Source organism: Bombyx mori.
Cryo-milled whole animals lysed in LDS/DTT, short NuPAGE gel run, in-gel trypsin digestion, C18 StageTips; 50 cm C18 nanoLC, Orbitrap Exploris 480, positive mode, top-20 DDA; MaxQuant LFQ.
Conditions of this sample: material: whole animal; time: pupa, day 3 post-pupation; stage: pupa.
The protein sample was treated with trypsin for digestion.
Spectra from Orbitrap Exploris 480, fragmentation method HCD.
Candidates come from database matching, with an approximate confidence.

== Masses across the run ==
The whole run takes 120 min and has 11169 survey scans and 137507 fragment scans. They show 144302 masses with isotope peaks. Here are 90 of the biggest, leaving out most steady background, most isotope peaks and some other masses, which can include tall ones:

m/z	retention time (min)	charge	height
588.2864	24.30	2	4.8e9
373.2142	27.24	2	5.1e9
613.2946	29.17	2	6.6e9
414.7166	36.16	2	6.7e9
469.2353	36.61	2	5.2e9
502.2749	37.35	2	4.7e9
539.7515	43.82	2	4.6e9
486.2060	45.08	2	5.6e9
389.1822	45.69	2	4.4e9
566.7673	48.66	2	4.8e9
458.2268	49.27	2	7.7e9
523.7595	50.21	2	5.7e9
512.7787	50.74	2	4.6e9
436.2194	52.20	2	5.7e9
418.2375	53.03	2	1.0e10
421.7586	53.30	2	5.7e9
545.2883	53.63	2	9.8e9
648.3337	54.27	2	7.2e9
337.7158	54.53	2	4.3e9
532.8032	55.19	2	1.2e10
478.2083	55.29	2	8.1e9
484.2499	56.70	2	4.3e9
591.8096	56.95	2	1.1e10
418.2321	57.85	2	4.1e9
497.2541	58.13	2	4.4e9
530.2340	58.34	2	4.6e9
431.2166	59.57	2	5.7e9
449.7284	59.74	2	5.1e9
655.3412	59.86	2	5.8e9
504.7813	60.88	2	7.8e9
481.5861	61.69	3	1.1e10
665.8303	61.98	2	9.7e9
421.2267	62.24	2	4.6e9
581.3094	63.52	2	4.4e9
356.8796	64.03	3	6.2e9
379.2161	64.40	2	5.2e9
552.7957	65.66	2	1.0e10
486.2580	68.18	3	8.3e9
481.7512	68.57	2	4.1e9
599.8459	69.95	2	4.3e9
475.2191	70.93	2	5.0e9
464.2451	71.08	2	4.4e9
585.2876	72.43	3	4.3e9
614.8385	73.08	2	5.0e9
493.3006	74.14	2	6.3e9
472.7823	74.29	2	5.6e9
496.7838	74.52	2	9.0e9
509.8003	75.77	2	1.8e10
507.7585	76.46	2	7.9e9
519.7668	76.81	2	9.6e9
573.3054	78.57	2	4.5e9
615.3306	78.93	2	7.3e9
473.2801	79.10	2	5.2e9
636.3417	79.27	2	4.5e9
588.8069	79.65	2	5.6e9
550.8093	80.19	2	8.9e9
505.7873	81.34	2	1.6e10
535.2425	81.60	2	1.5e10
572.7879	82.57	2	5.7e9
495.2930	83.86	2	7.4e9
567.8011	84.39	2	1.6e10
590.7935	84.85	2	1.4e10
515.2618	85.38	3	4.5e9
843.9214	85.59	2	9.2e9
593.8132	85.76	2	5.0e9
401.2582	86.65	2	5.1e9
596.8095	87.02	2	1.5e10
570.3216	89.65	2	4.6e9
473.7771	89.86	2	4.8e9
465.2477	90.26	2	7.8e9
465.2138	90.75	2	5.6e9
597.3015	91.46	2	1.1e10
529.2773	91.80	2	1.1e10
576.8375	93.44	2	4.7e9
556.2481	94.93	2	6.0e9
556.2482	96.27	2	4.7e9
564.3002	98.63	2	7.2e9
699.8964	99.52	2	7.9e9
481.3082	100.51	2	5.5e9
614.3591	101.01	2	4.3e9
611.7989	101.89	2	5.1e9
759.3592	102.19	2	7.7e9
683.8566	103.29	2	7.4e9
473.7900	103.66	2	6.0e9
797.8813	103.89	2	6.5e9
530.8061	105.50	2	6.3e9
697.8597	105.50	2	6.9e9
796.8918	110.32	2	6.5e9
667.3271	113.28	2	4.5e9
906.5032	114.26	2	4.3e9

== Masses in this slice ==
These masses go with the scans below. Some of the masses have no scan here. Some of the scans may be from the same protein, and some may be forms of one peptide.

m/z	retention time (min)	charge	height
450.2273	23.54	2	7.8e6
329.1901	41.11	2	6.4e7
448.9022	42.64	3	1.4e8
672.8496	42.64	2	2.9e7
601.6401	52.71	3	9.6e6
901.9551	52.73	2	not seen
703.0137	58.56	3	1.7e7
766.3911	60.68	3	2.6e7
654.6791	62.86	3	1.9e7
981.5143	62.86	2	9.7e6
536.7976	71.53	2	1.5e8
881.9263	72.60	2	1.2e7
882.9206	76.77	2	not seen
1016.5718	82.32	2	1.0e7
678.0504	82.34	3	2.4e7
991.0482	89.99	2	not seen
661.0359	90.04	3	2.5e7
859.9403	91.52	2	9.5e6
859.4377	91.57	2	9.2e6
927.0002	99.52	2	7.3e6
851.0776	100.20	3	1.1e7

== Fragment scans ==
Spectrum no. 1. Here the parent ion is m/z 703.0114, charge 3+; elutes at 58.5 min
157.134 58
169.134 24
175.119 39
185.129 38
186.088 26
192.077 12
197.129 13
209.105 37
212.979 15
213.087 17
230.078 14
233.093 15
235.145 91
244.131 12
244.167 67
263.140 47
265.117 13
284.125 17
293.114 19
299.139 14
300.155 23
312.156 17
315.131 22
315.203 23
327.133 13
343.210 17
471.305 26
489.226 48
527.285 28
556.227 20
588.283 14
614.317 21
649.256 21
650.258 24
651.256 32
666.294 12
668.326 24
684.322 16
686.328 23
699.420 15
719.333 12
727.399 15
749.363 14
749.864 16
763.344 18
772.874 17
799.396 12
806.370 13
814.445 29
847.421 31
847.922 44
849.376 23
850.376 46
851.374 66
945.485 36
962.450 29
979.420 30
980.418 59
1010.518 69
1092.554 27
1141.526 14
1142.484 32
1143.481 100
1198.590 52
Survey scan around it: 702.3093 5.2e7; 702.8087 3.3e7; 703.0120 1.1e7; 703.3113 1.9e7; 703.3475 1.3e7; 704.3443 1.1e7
Matched peaks: 157.134 [a_2] | 185.129 [b_2] | 244.167 [y_2] | 284.125 [internal PAD] | 300.155 [b_3] | 312.156 [internal PVD] | 315.203 [y_3] | 327.133 [internal DNP] | 527.285 [y_5] | 556.227 [internal PVDED] | 614.317 [y_6] | 684.322 [internal PVDEDK] | 727.399 [y_7] | 749.363 [y_14++] | 749.864 [y_14++ M+1] | 847.421 [y_16++] | 847.922 [y_16++ M+1] | 1010.518 [y_10]
Best hit: LADNPVDEDKPADISPDAPK
Estimated probability: 99%
Also possible: none
Protein: Uncharacterized protein (778506, A0A8R2GCP9)

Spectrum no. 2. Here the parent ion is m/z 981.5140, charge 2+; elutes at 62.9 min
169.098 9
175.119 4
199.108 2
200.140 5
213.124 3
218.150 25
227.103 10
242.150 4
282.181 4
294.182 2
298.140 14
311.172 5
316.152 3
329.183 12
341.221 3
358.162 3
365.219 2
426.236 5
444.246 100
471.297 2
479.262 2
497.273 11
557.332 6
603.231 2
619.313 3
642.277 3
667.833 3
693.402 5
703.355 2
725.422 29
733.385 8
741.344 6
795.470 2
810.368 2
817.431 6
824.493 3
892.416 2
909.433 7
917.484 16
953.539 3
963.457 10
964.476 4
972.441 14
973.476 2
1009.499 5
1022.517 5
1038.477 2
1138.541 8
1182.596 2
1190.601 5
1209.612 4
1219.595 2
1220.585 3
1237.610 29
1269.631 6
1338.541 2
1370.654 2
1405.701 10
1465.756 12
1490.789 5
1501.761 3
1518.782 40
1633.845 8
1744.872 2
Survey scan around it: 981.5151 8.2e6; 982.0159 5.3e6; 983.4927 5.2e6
Matched peaks: 169.098 [internal PA] | 199.108 [internal EP-CO] | 200.140 [b_2] | 218.150 [y_2] | 227.103 [internal EP] | 282.181 [internal PAI] | 298.140 [internal AEP] | 311.172 [b_3-H2O] | 329.183 [b_3] | 365.219 [internal PAPV] | 426.236 [b_4] | 444.246 [y_4] | 479.262 [b_5-H2O] | 497.273 [b_5] | 557.332 [y_5] | 619.313 [b_12++] | 642.277 [internal PVSNDE] | 667.833 [b_13++] | 693.402 [b_7] | 703.355 [b_14++] | 725.422 [y_7] | 733.385 [y_14++] | 817.431 [y_16++] | 824.493 [y_8] | 953.539 [y_9] | 1009.499 [b_10] | 1138.541 [b_11] | 1182.596 [y_11] | 1209.612 [a_12] | 1219.595 [b_12-H2O] | 1220.585 [b_12-NH3] | 1237.610 [b_12] | 1269.631 [y_12] | 1405.701 [b_14] | 1465.756 [y_14] | 1490.789 [a_15] | 1501.761 [b_15-NH3] | 1518.782 [b_15] | 1633.845 [y_16] | 1744.872 [b_17]
Best hit: KAEPAPVSNDEVPAIPEAK
Estimated probability: 99%
Also possible: none
Protein: Uncharacterized protein (778506, A0A8R2GCP9)

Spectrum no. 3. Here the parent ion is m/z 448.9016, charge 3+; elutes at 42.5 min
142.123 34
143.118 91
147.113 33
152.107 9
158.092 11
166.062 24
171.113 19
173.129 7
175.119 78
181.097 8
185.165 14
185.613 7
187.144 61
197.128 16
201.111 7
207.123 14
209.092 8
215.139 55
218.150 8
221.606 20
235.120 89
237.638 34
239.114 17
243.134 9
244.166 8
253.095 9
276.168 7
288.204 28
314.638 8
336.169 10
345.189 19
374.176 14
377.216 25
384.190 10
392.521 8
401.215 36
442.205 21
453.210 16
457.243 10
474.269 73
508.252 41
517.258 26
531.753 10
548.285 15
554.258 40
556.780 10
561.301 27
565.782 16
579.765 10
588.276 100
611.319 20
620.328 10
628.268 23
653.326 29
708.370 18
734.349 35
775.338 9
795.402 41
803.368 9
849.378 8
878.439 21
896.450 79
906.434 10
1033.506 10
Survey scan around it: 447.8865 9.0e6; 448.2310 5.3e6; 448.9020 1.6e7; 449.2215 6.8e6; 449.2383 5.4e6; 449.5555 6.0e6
Matched peaks: 158.092 [y_1-NH3] | 175.119 [y_1] | 187.144 [a_2] | 197.128 [b_2-H2O] | 207.123 [internal PH-CO] | 215.139 [b_2] | 235.120 [internal PH] | 237.638 [y_4++] | 239.114 [internal HT] | 276.168 [y_2] | 336.169 [internal TPH] | 377.216 [y_3] | 457.243 [y_4-NH3] | 474.269 [y_4] | 508.252 [y_9-H2O++] | 517.258 [y_9++] | 556.780 [y_10-H2O++] | 561.301 [y_5] | 565.782 [y_10++] | 708.370 [y_6] | 795.402 [y_7] | 878.439 [y_8-H2O] | 896.450 [y_8] | 1033.506 [y_9]
Best hit: ITPHTSFSPTTR
Estimated probability: 99%
Also possible: none
Protein: Peptidase S1 domain-containing protein (A0A8R1WN52)

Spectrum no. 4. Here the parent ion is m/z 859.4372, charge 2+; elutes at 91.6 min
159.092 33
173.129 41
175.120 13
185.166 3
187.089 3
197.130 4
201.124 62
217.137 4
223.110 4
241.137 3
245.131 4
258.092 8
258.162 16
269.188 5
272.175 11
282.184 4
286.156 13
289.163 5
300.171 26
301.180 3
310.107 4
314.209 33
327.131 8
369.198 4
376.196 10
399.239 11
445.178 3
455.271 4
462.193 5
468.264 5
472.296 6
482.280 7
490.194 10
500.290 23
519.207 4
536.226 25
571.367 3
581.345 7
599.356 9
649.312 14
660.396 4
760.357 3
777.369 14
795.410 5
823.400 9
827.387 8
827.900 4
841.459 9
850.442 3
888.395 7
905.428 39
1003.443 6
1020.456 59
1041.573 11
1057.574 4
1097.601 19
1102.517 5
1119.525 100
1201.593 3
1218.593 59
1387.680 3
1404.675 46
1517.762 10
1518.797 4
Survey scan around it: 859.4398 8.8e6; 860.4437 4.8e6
Matched peaks: 159.092 [immonium W] | 173.129 [a_2] | 175.120 [y_1] | 201.124 [b_2] | 258.162 [internal WV-CO] | 272.175 [internal IW-CO] | 286.156 [internal WV] | 289.163 [y_2] | 300.171 [internal IW] | 314.209 [b_3] | 376.196 [y_3] | 399.239 [internal VIW] | 472.296 [a_4] | 482.280 [b_4-H2O] | 500.290 [b_4] | 536.226 [y_4] | 581.345 [b_5-H2O] | 599.356 [b_5] | 649.312 [y_5] | 777.369 [y_6] | 850.442 [precursor-H2O++] | 888.395 [y_7-NH3] | 905.428 [y_7] | 1020.456 [y_8] | 1119.525 [y_9] | 1218.593 [y_10] | 1404.675 [y_11] | 1517.762 [y_12]
Best hit: TVIWVVDQQIC(cam)SNR
Estimated probability: 99%
Also possible: none
Protein: Peptidase S1 domain-containing protein (A0A8R1WN52)

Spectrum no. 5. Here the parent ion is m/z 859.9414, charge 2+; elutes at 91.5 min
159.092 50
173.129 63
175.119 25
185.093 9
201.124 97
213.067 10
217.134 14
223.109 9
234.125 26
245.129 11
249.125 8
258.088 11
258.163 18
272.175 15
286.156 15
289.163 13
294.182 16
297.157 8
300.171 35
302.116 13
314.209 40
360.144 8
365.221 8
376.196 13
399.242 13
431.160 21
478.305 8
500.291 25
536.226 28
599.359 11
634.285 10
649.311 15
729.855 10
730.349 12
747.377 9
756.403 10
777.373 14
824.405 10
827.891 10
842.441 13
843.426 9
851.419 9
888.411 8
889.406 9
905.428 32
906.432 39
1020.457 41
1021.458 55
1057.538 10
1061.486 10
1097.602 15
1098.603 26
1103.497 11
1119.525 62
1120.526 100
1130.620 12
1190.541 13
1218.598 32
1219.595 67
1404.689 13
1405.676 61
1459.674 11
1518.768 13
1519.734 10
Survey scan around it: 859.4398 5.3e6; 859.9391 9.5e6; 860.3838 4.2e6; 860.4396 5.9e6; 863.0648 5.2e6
Matched peaks: 159.092 [immonium W] | 173.129 [a_2] | 175.119 [y_1] | 201.124 [b_2] | 258.163 [internal WV-CO] | 272.175 [internal IW-CO] | 286.156 [internal WV] | 289.163 [y_2] | 300.171 [internal IW] | 314.209 [b_3] | 376.196 [y_3] | 399.242 [internal VIW] | 500.291 [b_4] | 536.226 [y_4] | 599.359 [b_5] | 649.311 [y_5] | 777.373 [y_6] | 888.411 [y_7-NH3] | 905.428 [y_7] | 906.432 [y_7 M+1] | 1020.457 [y_8] | 1021.458 [y_8 M+1] | 1119.525 [y_9] | 1120.526 [y_9 M+1] | 1218.598 [y_10] | 1219.595 [y_10 M+1] | 1404.689 [y_11]
Best hit: TVIWVVDQQIC(cam)SNR at M+1
Estimated probability: 99%
Also possible: none
Protein: Peptidase S1 domain-containing protein (A0A8R1WN52)

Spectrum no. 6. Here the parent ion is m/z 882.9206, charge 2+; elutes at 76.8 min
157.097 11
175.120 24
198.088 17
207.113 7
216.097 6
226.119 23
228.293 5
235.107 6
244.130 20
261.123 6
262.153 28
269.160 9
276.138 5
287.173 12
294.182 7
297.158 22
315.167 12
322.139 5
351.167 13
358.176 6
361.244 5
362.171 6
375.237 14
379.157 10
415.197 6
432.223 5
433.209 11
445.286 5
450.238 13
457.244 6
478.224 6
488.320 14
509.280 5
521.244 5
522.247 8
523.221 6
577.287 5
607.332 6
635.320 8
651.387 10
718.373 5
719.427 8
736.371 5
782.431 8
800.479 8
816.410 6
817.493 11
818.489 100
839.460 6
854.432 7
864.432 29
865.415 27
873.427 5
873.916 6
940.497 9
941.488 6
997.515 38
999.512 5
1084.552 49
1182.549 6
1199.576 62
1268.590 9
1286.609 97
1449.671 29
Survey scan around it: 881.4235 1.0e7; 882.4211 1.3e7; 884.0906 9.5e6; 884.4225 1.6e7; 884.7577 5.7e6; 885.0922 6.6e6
Matched peaks: 157.097 [b_2] | 175.120 [y_1] | 198.088 [internal GSA-H2O] | 207.113 [internal AY-CO] | 216.097 [internal GSA] | 226.119 [b_3-H2O] | 235.107 [internal AY] | 244.130 [b_3] | 262.153 [y_2] | 287.173 [a_4] | 297.158 [b_4-H2O] | 315.167 [b_4] | 322.139 [internal SAY] | 375.237 [y_3] | 488.320 [y_4] | 651.387 [y_5] | 782.431 [y_6] | 873.916 [precursor-NH3++] | 940.497 [y_8] | 997.515 [y_9] | 1084.552 [y_10] | 1182.549 [y_11-NH3] | 1199.576 [y_11] | 1268.590 [y_12-H2O] | 1286.609 [y_12] | 1449.671 [y_13]
Best hit: VGSAYSN(deam)SGGTMYIISR at M+1
Estimated probability: 90%
Also possible: none
Protein: Peptidase S1 domain-containing protein (A0A8R1WN52)

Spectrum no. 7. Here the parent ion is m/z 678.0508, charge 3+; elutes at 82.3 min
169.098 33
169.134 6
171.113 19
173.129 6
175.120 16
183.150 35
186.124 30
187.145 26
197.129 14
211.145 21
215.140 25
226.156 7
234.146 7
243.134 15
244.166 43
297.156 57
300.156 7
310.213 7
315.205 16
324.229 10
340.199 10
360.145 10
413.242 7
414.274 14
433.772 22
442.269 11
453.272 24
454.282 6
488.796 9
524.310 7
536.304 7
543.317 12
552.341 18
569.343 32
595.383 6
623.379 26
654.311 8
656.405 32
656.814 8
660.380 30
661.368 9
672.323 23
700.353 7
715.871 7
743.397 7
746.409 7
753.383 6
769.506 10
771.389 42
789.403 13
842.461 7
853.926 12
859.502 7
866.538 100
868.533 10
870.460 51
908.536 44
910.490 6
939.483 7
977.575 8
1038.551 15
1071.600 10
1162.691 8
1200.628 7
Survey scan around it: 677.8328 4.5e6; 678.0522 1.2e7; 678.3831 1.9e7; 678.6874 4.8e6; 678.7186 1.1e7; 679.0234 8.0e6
Matched peaks: 171.113 [b_2] | 226.156 [y_2-H2O] | 244.166 [y_2] | 297.156 [internal PAQ] | 300.156 [b_3] | 315.205 [y_3] | 324.229 [internal PIL] | 413.242 [internal LEVA] | 414.274 [y_4] | 433.772 [y_8++] | 442.269 [internal KDVV] | 453.272 [internal PILE] | 488.796 [y_9-H2O++] | 524.310 [y_10-H2O++] | 543.317 [y_5] | 552.341 [internal PILEV] | 623.379 [internal PILEVA] | 654.311 [b_6-H2O] | 656.405 [y_6] | 672.323 [b_6] | 743.397 [a_7] | 753.383 [b_7-H2O] | 771.389 [b_7] | 842.461 [a_8] | 866.538 [y_8] | 870.460 [b_8] | 977.575 [y_9-NH3] | 1038.551 [b_10] | 1162.691 [y_11]
Best hit: VAEEKDVVPAQPILEVAPK
Estimated probability: 99%
Also possible: none
Protein: Uncharacterized protein (778506, A0A8R2GCP9)

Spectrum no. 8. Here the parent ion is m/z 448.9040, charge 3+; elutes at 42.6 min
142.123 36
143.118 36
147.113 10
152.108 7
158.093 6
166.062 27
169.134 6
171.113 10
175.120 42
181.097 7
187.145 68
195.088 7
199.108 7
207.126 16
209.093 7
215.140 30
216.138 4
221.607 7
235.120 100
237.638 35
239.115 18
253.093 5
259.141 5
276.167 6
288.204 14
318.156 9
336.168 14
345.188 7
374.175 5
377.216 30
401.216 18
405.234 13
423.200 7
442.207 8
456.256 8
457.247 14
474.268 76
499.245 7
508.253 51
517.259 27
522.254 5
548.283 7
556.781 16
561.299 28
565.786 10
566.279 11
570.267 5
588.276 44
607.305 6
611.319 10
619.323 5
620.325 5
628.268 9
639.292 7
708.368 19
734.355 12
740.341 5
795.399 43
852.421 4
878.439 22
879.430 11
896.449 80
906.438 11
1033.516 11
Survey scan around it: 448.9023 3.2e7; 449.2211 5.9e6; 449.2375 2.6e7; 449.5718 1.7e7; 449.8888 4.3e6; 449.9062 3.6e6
Same precursor as scan 3 and at about the same time. Shared peaks include that scan's y_4++, y_5, y_6, y_7, y_8, y_9, y_9++ and y_10++.
Matched peaks: 158.093 [y_1-NH3] | 171.113 [internal TP-CO] | 175.120 [y_1] | 181.097 [internal TP-H2O] | 187.145 [a_2] | 199.108 [internal TP] | 207.126 [internal PH-CO] | 215.140 [b_2] | 235.120 [internal PH] | 237.638 [y_4++] | 239.115 [internal HT] | 259.141 [y_2-NH3] | 276.167 [y_2] | 318.156 [internal TPH-H2O] | 336.168 [internal TPH] | 377.216 [y_3] | 423.200 [internal PHTS] | 456.256 [y_4-H2O] | 457.247 [y_4-NH3] | 474.268 [y_4] | 508.253 [y_9-H2O++] | 517.259 [y_9++] | 556.781 [y_10-H2O++] | 561.299 [y_5] | 565.786 [y_10++] | 570.267 [internal PHTSF] | 607.305 [y_11-H2O++] | 619.323 [b_6-H2O] | 708.368 [y_6] | 795.399 [y_7] | 878.439 [y_8-H2O] | 879.430 [y_8-NH3] | 896.449 [y_8] | 1033.516 [y_9]
Best hit: ITPHTSFSPTTR
Estimated probability: 99%
Also possible: none
Protein: Peptidase S1 domain-containing protein (A0A8R1WN52)

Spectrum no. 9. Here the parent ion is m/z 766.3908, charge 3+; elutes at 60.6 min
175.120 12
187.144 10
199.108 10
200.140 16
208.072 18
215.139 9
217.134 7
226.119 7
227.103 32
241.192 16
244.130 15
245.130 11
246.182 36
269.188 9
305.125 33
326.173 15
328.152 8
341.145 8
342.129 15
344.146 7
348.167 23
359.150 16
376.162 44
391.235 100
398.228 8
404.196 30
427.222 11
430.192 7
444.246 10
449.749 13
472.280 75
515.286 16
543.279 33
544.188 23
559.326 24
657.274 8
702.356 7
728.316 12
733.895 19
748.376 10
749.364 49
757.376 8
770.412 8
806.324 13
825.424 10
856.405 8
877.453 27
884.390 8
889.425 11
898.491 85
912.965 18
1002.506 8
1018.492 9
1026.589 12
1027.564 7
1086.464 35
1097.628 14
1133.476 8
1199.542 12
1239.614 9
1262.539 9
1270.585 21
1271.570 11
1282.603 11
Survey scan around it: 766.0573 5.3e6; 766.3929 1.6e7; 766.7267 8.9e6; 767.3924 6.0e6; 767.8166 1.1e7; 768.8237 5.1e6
Matched peaks: 200.140 [internal AK] | 226.119 [b_2-H2O] | 227.103 [b_2-NH3] | 244.130 [b_2] | 246.182 [y_2] | 326.173 [internal VPE] | 328.152 [internal PET] | 341.145 [b_3-H2O] | 342.129 [b_3-NH3] | 344.146 [internal DDI] | 427.222 [internal PETV] | 449.749 [y_8++] | 472.280 [y_4] | 515.286 [a_5] | 543.279 [b_5] | 544.188 [internal PEDSD] | 657.274 [internal PEDSDI] | 748.376 [b_14++] | 856.405 [a_8] | 877.453 [y_16++] | 884.390 [b_8] | 898.491 [y_8] | 912.965 [b_17++] | 1026.589 [y_9] | 1086.464 [b_10] | 1097.628 [y_10] | 1199.542 [b_11] | 1270.585 [b_12]
Best hit: KDDIAPEDSDIAKPETVPEVK at M+1
Estimated probability: 99%
Also possible: none
Protein: Uncharacterized protein (778506, A0A8R2GCP9)

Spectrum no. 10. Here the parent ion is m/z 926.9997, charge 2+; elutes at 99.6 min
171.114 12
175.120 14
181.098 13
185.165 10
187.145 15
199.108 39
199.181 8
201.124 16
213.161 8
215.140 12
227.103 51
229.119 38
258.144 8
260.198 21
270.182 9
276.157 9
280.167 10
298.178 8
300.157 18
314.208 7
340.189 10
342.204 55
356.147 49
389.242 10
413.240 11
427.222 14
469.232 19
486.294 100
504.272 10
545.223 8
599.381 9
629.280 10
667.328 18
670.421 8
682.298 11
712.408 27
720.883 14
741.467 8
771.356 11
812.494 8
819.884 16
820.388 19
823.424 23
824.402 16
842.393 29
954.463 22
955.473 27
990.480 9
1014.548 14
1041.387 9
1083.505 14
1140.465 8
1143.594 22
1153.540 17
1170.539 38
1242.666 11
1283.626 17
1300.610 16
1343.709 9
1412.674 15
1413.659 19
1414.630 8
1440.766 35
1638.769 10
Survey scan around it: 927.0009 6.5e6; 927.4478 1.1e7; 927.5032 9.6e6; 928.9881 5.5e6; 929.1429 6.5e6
Matched peaks: 201.124 [a_2] | 229.119 [b_2] | 260.198 [y_2] | 280.167 [internal PTV-H2O] | 298.178 [internal PTV] | 300.157 [internal DLA] | 314.208 [a_3] | 340.189 [internal IPE] | 342.204 [b_3] | 389.242 [y_3] | 413.240 [b_4] | 427.222 [internal PTVE] | 486.294 [y_4] | 599.381 [y_5] | 629.280 [internal PTVESD] | 670.421 [y_6] | 720.883 [y_14++] | 812.494 [y_8] | 1014.548 [y_10] | 1143.594 [y_11] | 1242.666 [y_12] | 1343.709 [y_13] | 1440.766 [y_14]
Best hit: IDLAPTVESDAAAIPEIK
Estimated probability: 99%
Also possible: none
Protein: Uncharacterized protein (778506, A0A8R2GCP9)
Probable co-eluting peptide: LTPEELSEMGVYDIEK, 2+, precursor 926.95. Ions: 215.140 [b_2] | 276.157 [y_2] | 504.272 [y_4] | 667.328 [y_5] | 823.424 [y_7] | 954.463 [y_8] | 1083.505 [y_9] | 1170.539 [y_10] | 1283.626 [y_11] | 1412.674 [y_12] | 1638.769 [y_14]

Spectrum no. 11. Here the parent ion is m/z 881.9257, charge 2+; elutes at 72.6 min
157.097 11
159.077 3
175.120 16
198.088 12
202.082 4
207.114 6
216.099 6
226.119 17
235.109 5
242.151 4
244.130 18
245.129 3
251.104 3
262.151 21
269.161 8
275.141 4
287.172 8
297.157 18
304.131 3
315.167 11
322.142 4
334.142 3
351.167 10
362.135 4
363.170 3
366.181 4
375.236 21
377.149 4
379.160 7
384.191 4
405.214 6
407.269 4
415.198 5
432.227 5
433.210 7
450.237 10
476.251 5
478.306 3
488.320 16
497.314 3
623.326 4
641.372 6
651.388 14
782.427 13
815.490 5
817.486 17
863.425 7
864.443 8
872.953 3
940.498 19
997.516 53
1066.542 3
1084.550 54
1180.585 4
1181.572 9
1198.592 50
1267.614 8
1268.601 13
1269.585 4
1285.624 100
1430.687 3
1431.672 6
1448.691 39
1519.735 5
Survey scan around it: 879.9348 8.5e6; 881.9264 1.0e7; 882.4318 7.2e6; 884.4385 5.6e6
Matched peaks: 157.097 [b_2] | 159.077 [internal SA] | 175.120 [y_1] | 198.088 [internal GSA-H2O] | 202.082 [internal SN] | 207.114 [internal AY-CO] | 216.099 [internal GSA] | 226.119 [b_3-H2O] | 235.109 [internal AY] | 244.130 [b_3] | 251.104 [internal YS] | 262.151 [y_2] | 287.172 [a_4] | 297.157 [b_4-H2O] | 304.131 [internal SAY-H2O] | 315.167 [b_4] | 322.142 [internal SAY] | 375.236 [y_3] | 379.160 [internal GSAY] | 488.320 [y_4] | 651.388 [y_5] | 782.427 [y_6] | 940.498 [y_8] | 997.516 [y_9] | 1066.542 [y_10-H2O] | 1084.550 [y_10] | 1180.585 [y_11-H2O] | 1181.572 [y_11-NH3] | 1198.592 [y_11] | 1267.614 [y_12-H2O] | 1268.601 [y_12-NH3] | 1285.624 [y_12] | 1430.687 [y_13-H2O] | 1431.672 [y_13-NH3] | 1448.691 [y_13] | 1519.735 [y_14]
Best hit: VGSAYSNSGGTMYIISR
Estimated probability: 99%
Also possible: none
Protein: Peptidase S1 domain-containing protein (A0A8R1WN52)

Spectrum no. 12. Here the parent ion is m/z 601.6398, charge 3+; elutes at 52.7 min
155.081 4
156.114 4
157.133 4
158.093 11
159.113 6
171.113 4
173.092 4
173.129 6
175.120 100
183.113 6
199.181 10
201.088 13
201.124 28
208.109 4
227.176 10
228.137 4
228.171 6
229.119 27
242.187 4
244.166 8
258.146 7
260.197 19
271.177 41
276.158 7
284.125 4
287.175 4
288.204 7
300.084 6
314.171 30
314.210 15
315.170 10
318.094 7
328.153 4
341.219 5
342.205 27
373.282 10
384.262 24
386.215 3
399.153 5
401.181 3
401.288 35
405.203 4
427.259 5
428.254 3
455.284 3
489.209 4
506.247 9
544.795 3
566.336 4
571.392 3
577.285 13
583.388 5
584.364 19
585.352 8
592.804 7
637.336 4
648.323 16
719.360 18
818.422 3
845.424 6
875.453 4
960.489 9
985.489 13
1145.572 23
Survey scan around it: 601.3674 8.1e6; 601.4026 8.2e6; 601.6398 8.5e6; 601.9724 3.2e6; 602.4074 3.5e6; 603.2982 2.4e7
Matched peaks: 201.124 [a_2] | 229.119 [b_2] | 258.146 [y_2-H2O] | 276.158 [y_2] | 300.084 [internal DDS-H2O] | 315.170 [internal AAAT] | 318.094 [internal DDS] | 328.153 [internal PTE] | 405.203 [y_3] | 506.247 [y_4] | 577.285 [y_5] | 637.336 [y_12++] | 648.323 [y_6] | 719.360 [y_7] | 818.422 [y_8] | 845.424 [y_16++] | 985.489 [b_9] | 1145.572 [y_11]
Best hit: IDDSVKPTEVAAATEEK
Estimated probability: 99%
Also possible: none
Protein: Uncharacterized protein (778506, A0A8R2GCP9)

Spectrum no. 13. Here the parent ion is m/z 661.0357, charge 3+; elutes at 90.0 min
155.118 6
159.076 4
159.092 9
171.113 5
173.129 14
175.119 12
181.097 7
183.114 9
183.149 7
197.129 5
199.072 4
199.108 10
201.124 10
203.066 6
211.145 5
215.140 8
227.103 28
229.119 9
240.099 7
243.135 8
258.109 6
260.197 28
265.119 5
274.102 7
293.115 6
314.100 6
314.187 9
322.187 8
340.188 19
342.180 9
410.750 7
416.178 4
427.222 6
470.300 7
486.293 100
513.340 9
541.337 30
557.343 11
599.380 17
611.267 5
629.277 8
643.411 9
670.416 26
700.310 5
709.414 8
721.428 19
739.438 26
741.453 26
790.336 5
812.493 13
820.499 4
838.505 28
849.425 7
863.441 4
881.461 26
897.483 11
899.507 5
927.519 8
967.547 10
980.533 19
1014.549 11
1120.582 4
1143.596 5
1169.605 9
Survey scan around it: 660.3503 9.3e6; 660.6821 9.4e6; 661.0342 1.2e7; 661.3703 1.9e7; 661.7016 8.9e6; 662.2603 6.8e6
Against scan 10, the neutral mass is about 128.10 Da heavier. Recurring here: scan 10's y_2, y_4, y_5, y_6, y_8, y_10 and y_11. Moved by the same mass: scan 10's b_3 to 470.300 (b_4 here), b_4 to 541.337 (b_5 here).
Matched peaks: 171.113 [internal PT-CO] | 173.129 [internal TV-CO] | 181.097 [internal PT-H2O] | 183.114 [internal TV-H2O] | 183.149 [internal IP-CO] | 199.108 [internal PT] | 201.124 [internal TV] | 203.066 [internal SD] | 211.145 [internal IP] | 215.140 [internal EI-CO] | 227.103 [internal PE] | 229.119 [internal ID] | 243.135 [internal EI] | 258.109 [internal DAA] | 260.197 [y_2] | 274.102 [internal SDA] | 340.188 [b_3-NH3] | 410.750 [b_8-H2O++] | 427.222 [internal PTVE] | 470.300 [b_4] | 486.293 [y_4] | 513.340 [a_5] | 541.337 [b_5] | 599.380 [y_5] | 629.277 [internal PTVESD] | 670.416 [y_6] | 721.428 [b_7-H2O] | 739.438 [b_7] | 741.453 [y_7] | 812.493 [y_8] | 820.499 [b_8-H2O] | 838.505 [b_8] | 927.519 [y_9] | 967.547 [b_9] | 1014.549 [y_10] | 1143.596 [y_11] | 1169.605 [b_11]
Best hit: KIDLAPTVESDAAAIPEIK
Estimated probability: 99%
Also possible: none
Protein: Uncharacterized protein (778506, A0A8R2GCP9)

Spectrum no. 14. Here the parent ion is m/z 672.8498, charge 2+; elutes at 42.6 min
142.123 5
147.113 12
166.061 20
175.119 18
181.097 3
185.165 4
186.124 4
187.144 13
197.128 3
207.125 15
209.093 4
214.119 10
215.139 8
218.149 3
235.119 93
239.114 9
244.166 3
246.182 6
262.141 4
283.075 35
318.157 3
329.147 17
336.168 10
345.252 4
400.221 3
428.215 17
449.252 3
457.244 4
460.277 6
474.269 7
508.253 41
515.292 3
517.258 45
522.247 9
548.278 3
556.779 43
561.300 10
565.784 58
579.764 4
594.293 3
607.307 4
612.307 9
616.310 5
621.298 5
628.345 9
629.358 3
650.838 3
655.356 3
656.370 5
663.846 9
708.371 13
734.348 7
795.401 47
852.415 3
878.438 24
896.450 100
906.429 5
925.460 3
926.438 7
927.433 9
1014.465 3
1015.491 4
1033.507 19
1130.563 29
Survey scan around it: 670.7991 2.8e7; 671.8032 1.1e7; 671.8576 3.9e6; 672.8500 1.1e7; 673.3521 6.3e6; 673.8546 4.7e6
The same neutral mass as scan 3, in a different charge state and at about the same time. The peaks in common include scan 3's y_4, y_5, y_6, y_7, y_8, y_9, y_9++ and y_10++.
Matched peaks: 175.119 [y_1] | 187.144 [a_2] | 197.128 [b_2-H2O] | 207.125 [internal PH-CO] | 215.139 [b_2] | 235.119 [internal PH] | 239.114 [internal HT] | 318.157 [internal TPH-H2O] | 336.168 [internal TPH] | 449.252 [b_4] | 457.244 [y_4-NH3] | 474.269 [y_4] | 508.253 [y_9-H2O++] | 517.258 [y_9++] | 556.779 [y_10-H2O++] | 561.300 [y_5] | 565.784 [y_10++] | 607.307 [y_11-H2O++] | 616.310 [y_11++] | 663.846 [precursor-H2O++] | 708.371 [y_6] | 795.401 [y_7] | 878.438 [y_8-H2O] | 896.450 [y_8] | 1015.491 [y_9-H2O] | 1033.507 [y_9] | 1130.563 [y_10]
Best hit: ITPHTSFSPTTR
Estimated probability: 99%
Also possible: none
Protein: Peptidase S1 domain-containing protein (A0A8R1WN52)

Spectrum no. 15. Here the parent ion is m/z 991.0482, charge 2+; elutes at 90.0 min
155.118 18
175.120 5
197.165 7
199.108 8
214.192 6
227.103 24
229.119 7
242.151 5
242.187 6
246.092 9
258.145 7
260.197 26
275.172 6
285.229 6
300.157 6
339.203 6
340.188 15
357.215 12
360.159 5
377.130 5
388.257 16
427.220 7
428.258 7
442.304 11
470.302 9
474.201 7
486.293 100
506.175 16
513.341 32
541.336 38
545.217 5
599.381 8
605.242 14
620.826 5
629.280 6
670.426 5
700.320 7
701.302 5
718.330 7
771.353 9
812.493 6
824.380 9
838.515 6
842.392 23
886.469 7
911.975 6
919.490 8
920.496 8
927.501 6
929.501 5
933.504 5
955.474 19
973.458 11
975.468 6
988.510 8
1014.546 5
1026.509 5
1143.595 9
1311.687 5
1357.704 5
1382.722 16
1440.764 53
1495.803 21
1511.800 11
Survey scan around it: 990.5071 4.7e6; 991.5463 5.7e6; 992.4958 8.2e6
The same neutral mass as scan 13, in a different charge state and at about the same time. Recurring here: that scan's b_5, b_8, y_2, y_4, y_5, y_8, y_10 and y_11.
Matched peaks: 199.108 [internal PT] | 214.192 [a_2] | 227.103 [internal PE] | 229.119 [internal ID] | 242.187 [b_2] | 260.197 [y_2] | 300.157 [internal DLA] | 339.203 [b_3-H2O] | 340.188 [b_3-NH3] | 357.215 [b_3] | 427.220 [internal PTVE] | 442.304 [a_4] | 470.302 [b_4] | 486.293 [y_4] | 513.341 [a_5] | 541.336 [b_5] | 599.381 [y_5] | 620.826 [b_12++] | 629.280 [internal PTVESD] | 812.493 [y_8] | 838.515 [b_8] | 1014.546 [y_10] | 1143.595 [y_11] | 1311.687 [b_13] | 1382.722 [b_14] | 1440.764 [y_14] | 1495.803 [b_15] | 1511.800 [y_15]
Best hit: KIDLAPTVESDAAAIPEIK
Estimated probability: 99%
Also possible: none
Protein: Uncharacterized protein (778506, A0A8R2GCP9)

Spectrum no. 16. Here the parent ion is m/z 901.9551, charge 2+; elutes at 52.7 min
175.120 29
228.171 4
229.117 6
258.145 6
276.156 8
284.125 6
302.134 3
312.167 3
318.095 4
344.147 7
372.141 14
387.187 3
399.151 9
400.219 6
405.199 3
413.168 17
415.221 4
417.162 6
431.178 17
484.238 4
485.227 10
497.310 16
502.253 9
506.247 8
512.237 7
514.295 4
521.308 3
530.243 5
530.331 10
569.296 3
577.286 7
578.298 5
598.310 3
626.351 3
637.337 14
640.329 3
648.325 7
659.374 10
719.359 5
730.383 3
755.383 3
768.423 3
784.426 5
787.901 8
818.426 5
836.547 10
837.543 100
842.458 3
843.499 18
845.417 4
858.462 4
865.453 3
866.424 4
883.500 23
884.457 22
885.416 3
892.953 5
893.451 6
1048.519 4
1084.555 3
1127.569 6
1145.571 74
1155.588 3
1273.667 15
The same neutral mass as scan 12, at another charge and at about the same time. Recurring here: that scan's y_4, y_5, y_6, y_7, y_8, y_11, y_12++ and y_16++.
Matched peaks: 228.171 [internal VK] | 229.117 [b_2] | 258.145 [y_2-H2O] | 276.156 [y_2] | 284.125 [internal DSV-H2O] | 302.134 [internal DSV] | 318.095 [internal DDS] | 344.147 [b_3] | 387.187 [y_3-H2O] | 405.199 [y_3] | 413.168 [b_4-H2O] | 417.162 [internal DDSV] | 431.178 [b_4] | 484.238 [b_9-H2O++] | 502.253 [a_5] | 506.247 [y_4] | 512.237 [b_5-H2O] | 530.243 [b_5] | 569.296 [b_11-H2O++] | 577.286 [y_5] | 578.298 [b_11++] | 637.337 [y_12++] | 640.329 [b_6-H2O] | 648.325 [y_6] | 719.359 [y_7] | 730.383 [y_14++] | 787.901 [y_15++] | 818.426 [y_8] | 845.417 [y_16++] | 892.953 [precursor-H2O++] | 893.451 [precursor-NH3++] | 1048.519 [y_10] | 1084.555 [b_10] | 1127.569 [y_11-H2O] | 1145.571 [y_11] | 1155.588 [b_11] | 1273.667 [y_12]
Best hit: IDDSVKPTEVAAATEEK
Estimated probability: 99%
Also possible: none
Protein: Uncharacterized protein (778506, A0A8R2GCP9)

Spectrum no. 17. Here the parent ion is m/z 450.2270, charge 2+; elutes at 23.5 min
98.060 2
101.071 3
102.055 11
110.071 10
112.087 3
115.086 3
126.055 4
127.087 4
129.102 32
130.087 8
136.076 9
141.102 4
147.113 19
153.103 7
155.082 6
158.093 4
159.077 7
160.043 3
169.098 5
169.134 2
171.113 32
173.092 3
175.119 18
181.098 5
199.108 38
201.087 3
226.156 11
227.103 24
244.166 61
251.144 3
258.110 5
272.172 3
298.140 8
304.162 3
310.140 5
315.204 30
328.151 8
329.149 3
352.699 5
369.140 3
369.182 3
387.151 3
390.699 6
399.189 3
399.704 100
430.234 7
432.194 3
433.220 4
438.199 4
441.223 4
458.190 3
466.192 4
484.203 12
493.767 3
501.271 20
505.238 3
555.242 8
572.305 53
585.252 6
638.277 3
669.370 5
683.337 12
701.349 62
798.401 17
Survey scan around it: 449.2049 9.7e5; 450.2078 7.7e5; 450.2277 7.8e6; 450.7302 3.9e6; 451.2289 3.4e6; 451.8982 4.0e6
Matched peaks: 102.055 [immonium E] | 129.102 [y_1-H2O] | 130.087 [y_1-NH3] | 141.102 [internal AP-CO] | 147.113 [y_1] | 169.098 [internal AP] | 171.113 [a_2] | 173.092 [internal EA-CO] | 181.098 [b_2-H2O] | 199.108 [b_2] | 201.087 [internal EA] | 226.156 [y_2-H2O] | 227.103 [internal PE] | 244.166 [y_2] | 258.110 [internal AAD] | 298.140 [internal PEA] | 310.140 [b_3-H2O] | 315.204 [y_3] | 328.151 [b_3] | 329.149 [internal AADA] | 387.151 [internal EAAD] | 390.699 [y_8-H2O++] | 399.189 [b_4] | 399.704 [y_8++] | 430.234 [y_4] | 441.223 [precursor-H2O++] | 484.203 [internal PEAAD] | 501.271 [y_5] | 555.242 [internal PEAADA] | 572.305 [y_6] | 585.252 [b_6] | 638.277 [b_7-H2O] | 683.337 [y_7-H2O] | 701.349 [y_7] | 798.401 [y_8]
Best hit: TPEAADAPK
Estimated probability: 99%
Also possible: none
Protein: Uncharacterized protein (778506, A0A8R2GCP9)

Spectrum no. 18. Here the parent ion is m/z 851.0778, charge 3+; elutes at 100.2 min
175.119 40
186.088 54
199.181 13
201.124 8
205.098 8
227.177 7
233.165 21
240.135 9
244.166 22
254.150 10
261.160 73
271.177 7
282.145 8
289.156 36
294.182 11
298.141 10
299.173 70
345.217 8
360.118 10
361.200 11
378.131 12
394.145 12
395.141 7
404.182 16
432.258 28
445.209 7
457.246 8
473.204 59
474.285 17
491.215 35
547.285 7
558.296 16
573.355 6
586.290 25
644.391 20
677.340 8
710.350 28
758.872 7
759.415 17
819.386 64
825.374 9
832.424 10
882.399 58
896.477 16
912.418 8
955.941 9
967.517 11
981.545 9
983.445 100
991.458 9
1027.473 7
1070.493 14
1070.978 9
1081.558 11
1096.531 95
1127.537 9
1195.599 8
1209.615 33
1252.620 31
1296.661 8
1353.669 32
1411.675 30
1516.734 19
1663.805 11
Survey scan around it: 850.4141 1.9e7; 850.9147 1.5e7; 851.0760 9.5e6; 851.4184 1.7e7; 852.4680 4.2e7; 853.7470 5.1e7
Matched peaks: 175.119 [y_1] | 186.088 [b_2] | 271.177 [a_3] | 282.145 [b_3-NH3] | 299.173 [b_3] | 361.200 [y_2] | 395.141 [internal SC(cam)F] | 474.285 [y_3] | 573.355 [y_4] | 644.391 [y_5] | 677.340 [y_12++] | 758.872 [y_13++] | 759.415 [y_6] | 896.477 [y_7] | 912.418 [y_15++] | 955.941 [y_16++] | 967.517 [y_8] | 991.458 [y_17++] | 1070.493 [y_19++] | 1081.558 [y_9] | 1195.599 [y_10] | 1252.620 [y_11] | 1353.669 [y_12] | 1516.734 [y_13] | 1663.805 [y_14]
Best hit: NAILSAASC(cam)FYTGNNAHDAVLWR
Estimated probability: 99%
Also possible: none
Protein: Peptidase S1 domain-containing protein (A0A8R1WN52)

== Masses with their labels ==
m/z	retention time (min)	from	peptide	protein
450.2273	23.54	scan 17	TPEAADAPK	Uncharacterized protein (A0A8R2GCP9)
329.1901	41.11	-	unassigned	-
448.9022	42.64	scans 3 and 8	ITPHTSFSPTTR	Peptidase S1 domain-containing protein (A0A8R1WN52)
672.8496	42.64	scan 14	ITPHTSFSPTTR	Peptidase S1 domain-containing protein (A0A8R1WN52)
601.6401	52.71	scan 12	IDDSVKPTEVAAATEEK	Uncharacterized protein (A0A8R2GCP9)
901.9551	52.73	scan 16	IDDSVKPTEVAAATEEK	Uncharacterized protein (A0A8R2GCP9)
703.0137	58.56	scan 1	LADNPVDEDKPADISPDAPK	Uncharacterized protein (A0A8R2GCP9)
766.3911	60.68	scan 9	KDDIAPEDSDIAKPETVPEVK at M+1	Uncharacterized protein (A0A8R2GCP9)
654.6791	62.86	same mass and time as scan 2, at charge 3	KAEPAPVSNDEVPAIPEAK	Uncharacterized protein (A0A8R2GCP9)
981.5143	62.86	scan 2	KAEPAPVSNDEVPAIPEAK	Uncharacterized protein (A0A8R2GCP9)
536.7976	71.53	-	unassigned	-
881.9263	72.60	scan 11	VGSAYSNSGGTMYIISR	Peptidase S1 domain-containing protein (A0A8R1WN52)
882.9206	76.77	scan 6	VGSAYSN(deam)SGGTMYIISR at M+1	Peptidase S1 domain-containing protein (A0A8R1WN52)
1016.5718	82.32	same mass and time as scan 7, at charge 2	VAEEKDVVPAQPILEVAPK	Uncharacterized protein (A0A8R2GCP9)
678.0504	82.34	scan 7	VAEEKDVVPAQPILEVAPK	Uncharacterized protein (A0A8R2GCP9)
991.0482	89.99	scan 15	KIDLAPTVESDAAAIPEIK	Uncharacterized protein (A0A8R2GCP9)
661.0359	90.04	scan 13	KIDLAPTVESDAAAIPEIK	Uncharacterized protein (A0A8R2GCP9)
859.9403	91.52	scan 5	TVIWVVDQQIC(cam)SNR at M+1	Peptidase S1 domain-containing protein (A0A8R1WN52)
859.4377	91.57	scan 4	TVIWVVDQQIC(cam)SNR	Peptidase S1 domain-containing protein (A0A8R1WN52)
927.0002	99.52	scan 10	IDLAPTVESDAAAIPEIK	Uncharacterized protein (A0A8R2GCP9)
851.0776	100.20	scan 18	NAILSAASC(cam)FYTGNNAHDAVLWR	Peptidase S1 domain-containing protein (A0A8R1WN52)

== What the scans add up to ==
- Scans 1, 2, 7, 9, 10, 12, 13, 15, 16 and 17: 8 peptides of Uncharacterized protein (778506, A0A8R2GCP9). These scans cover residues 39-114 and 187-234 of its 292 residues.
- Scans 3, 4, 5, 6, 8, 11, 14 and 18: 4 peptides of Peptidase S1 domain-containing protein (A0A8R1WN52). These scans cover residues 63-85, 88-116 and 176-189 of its 265 residues.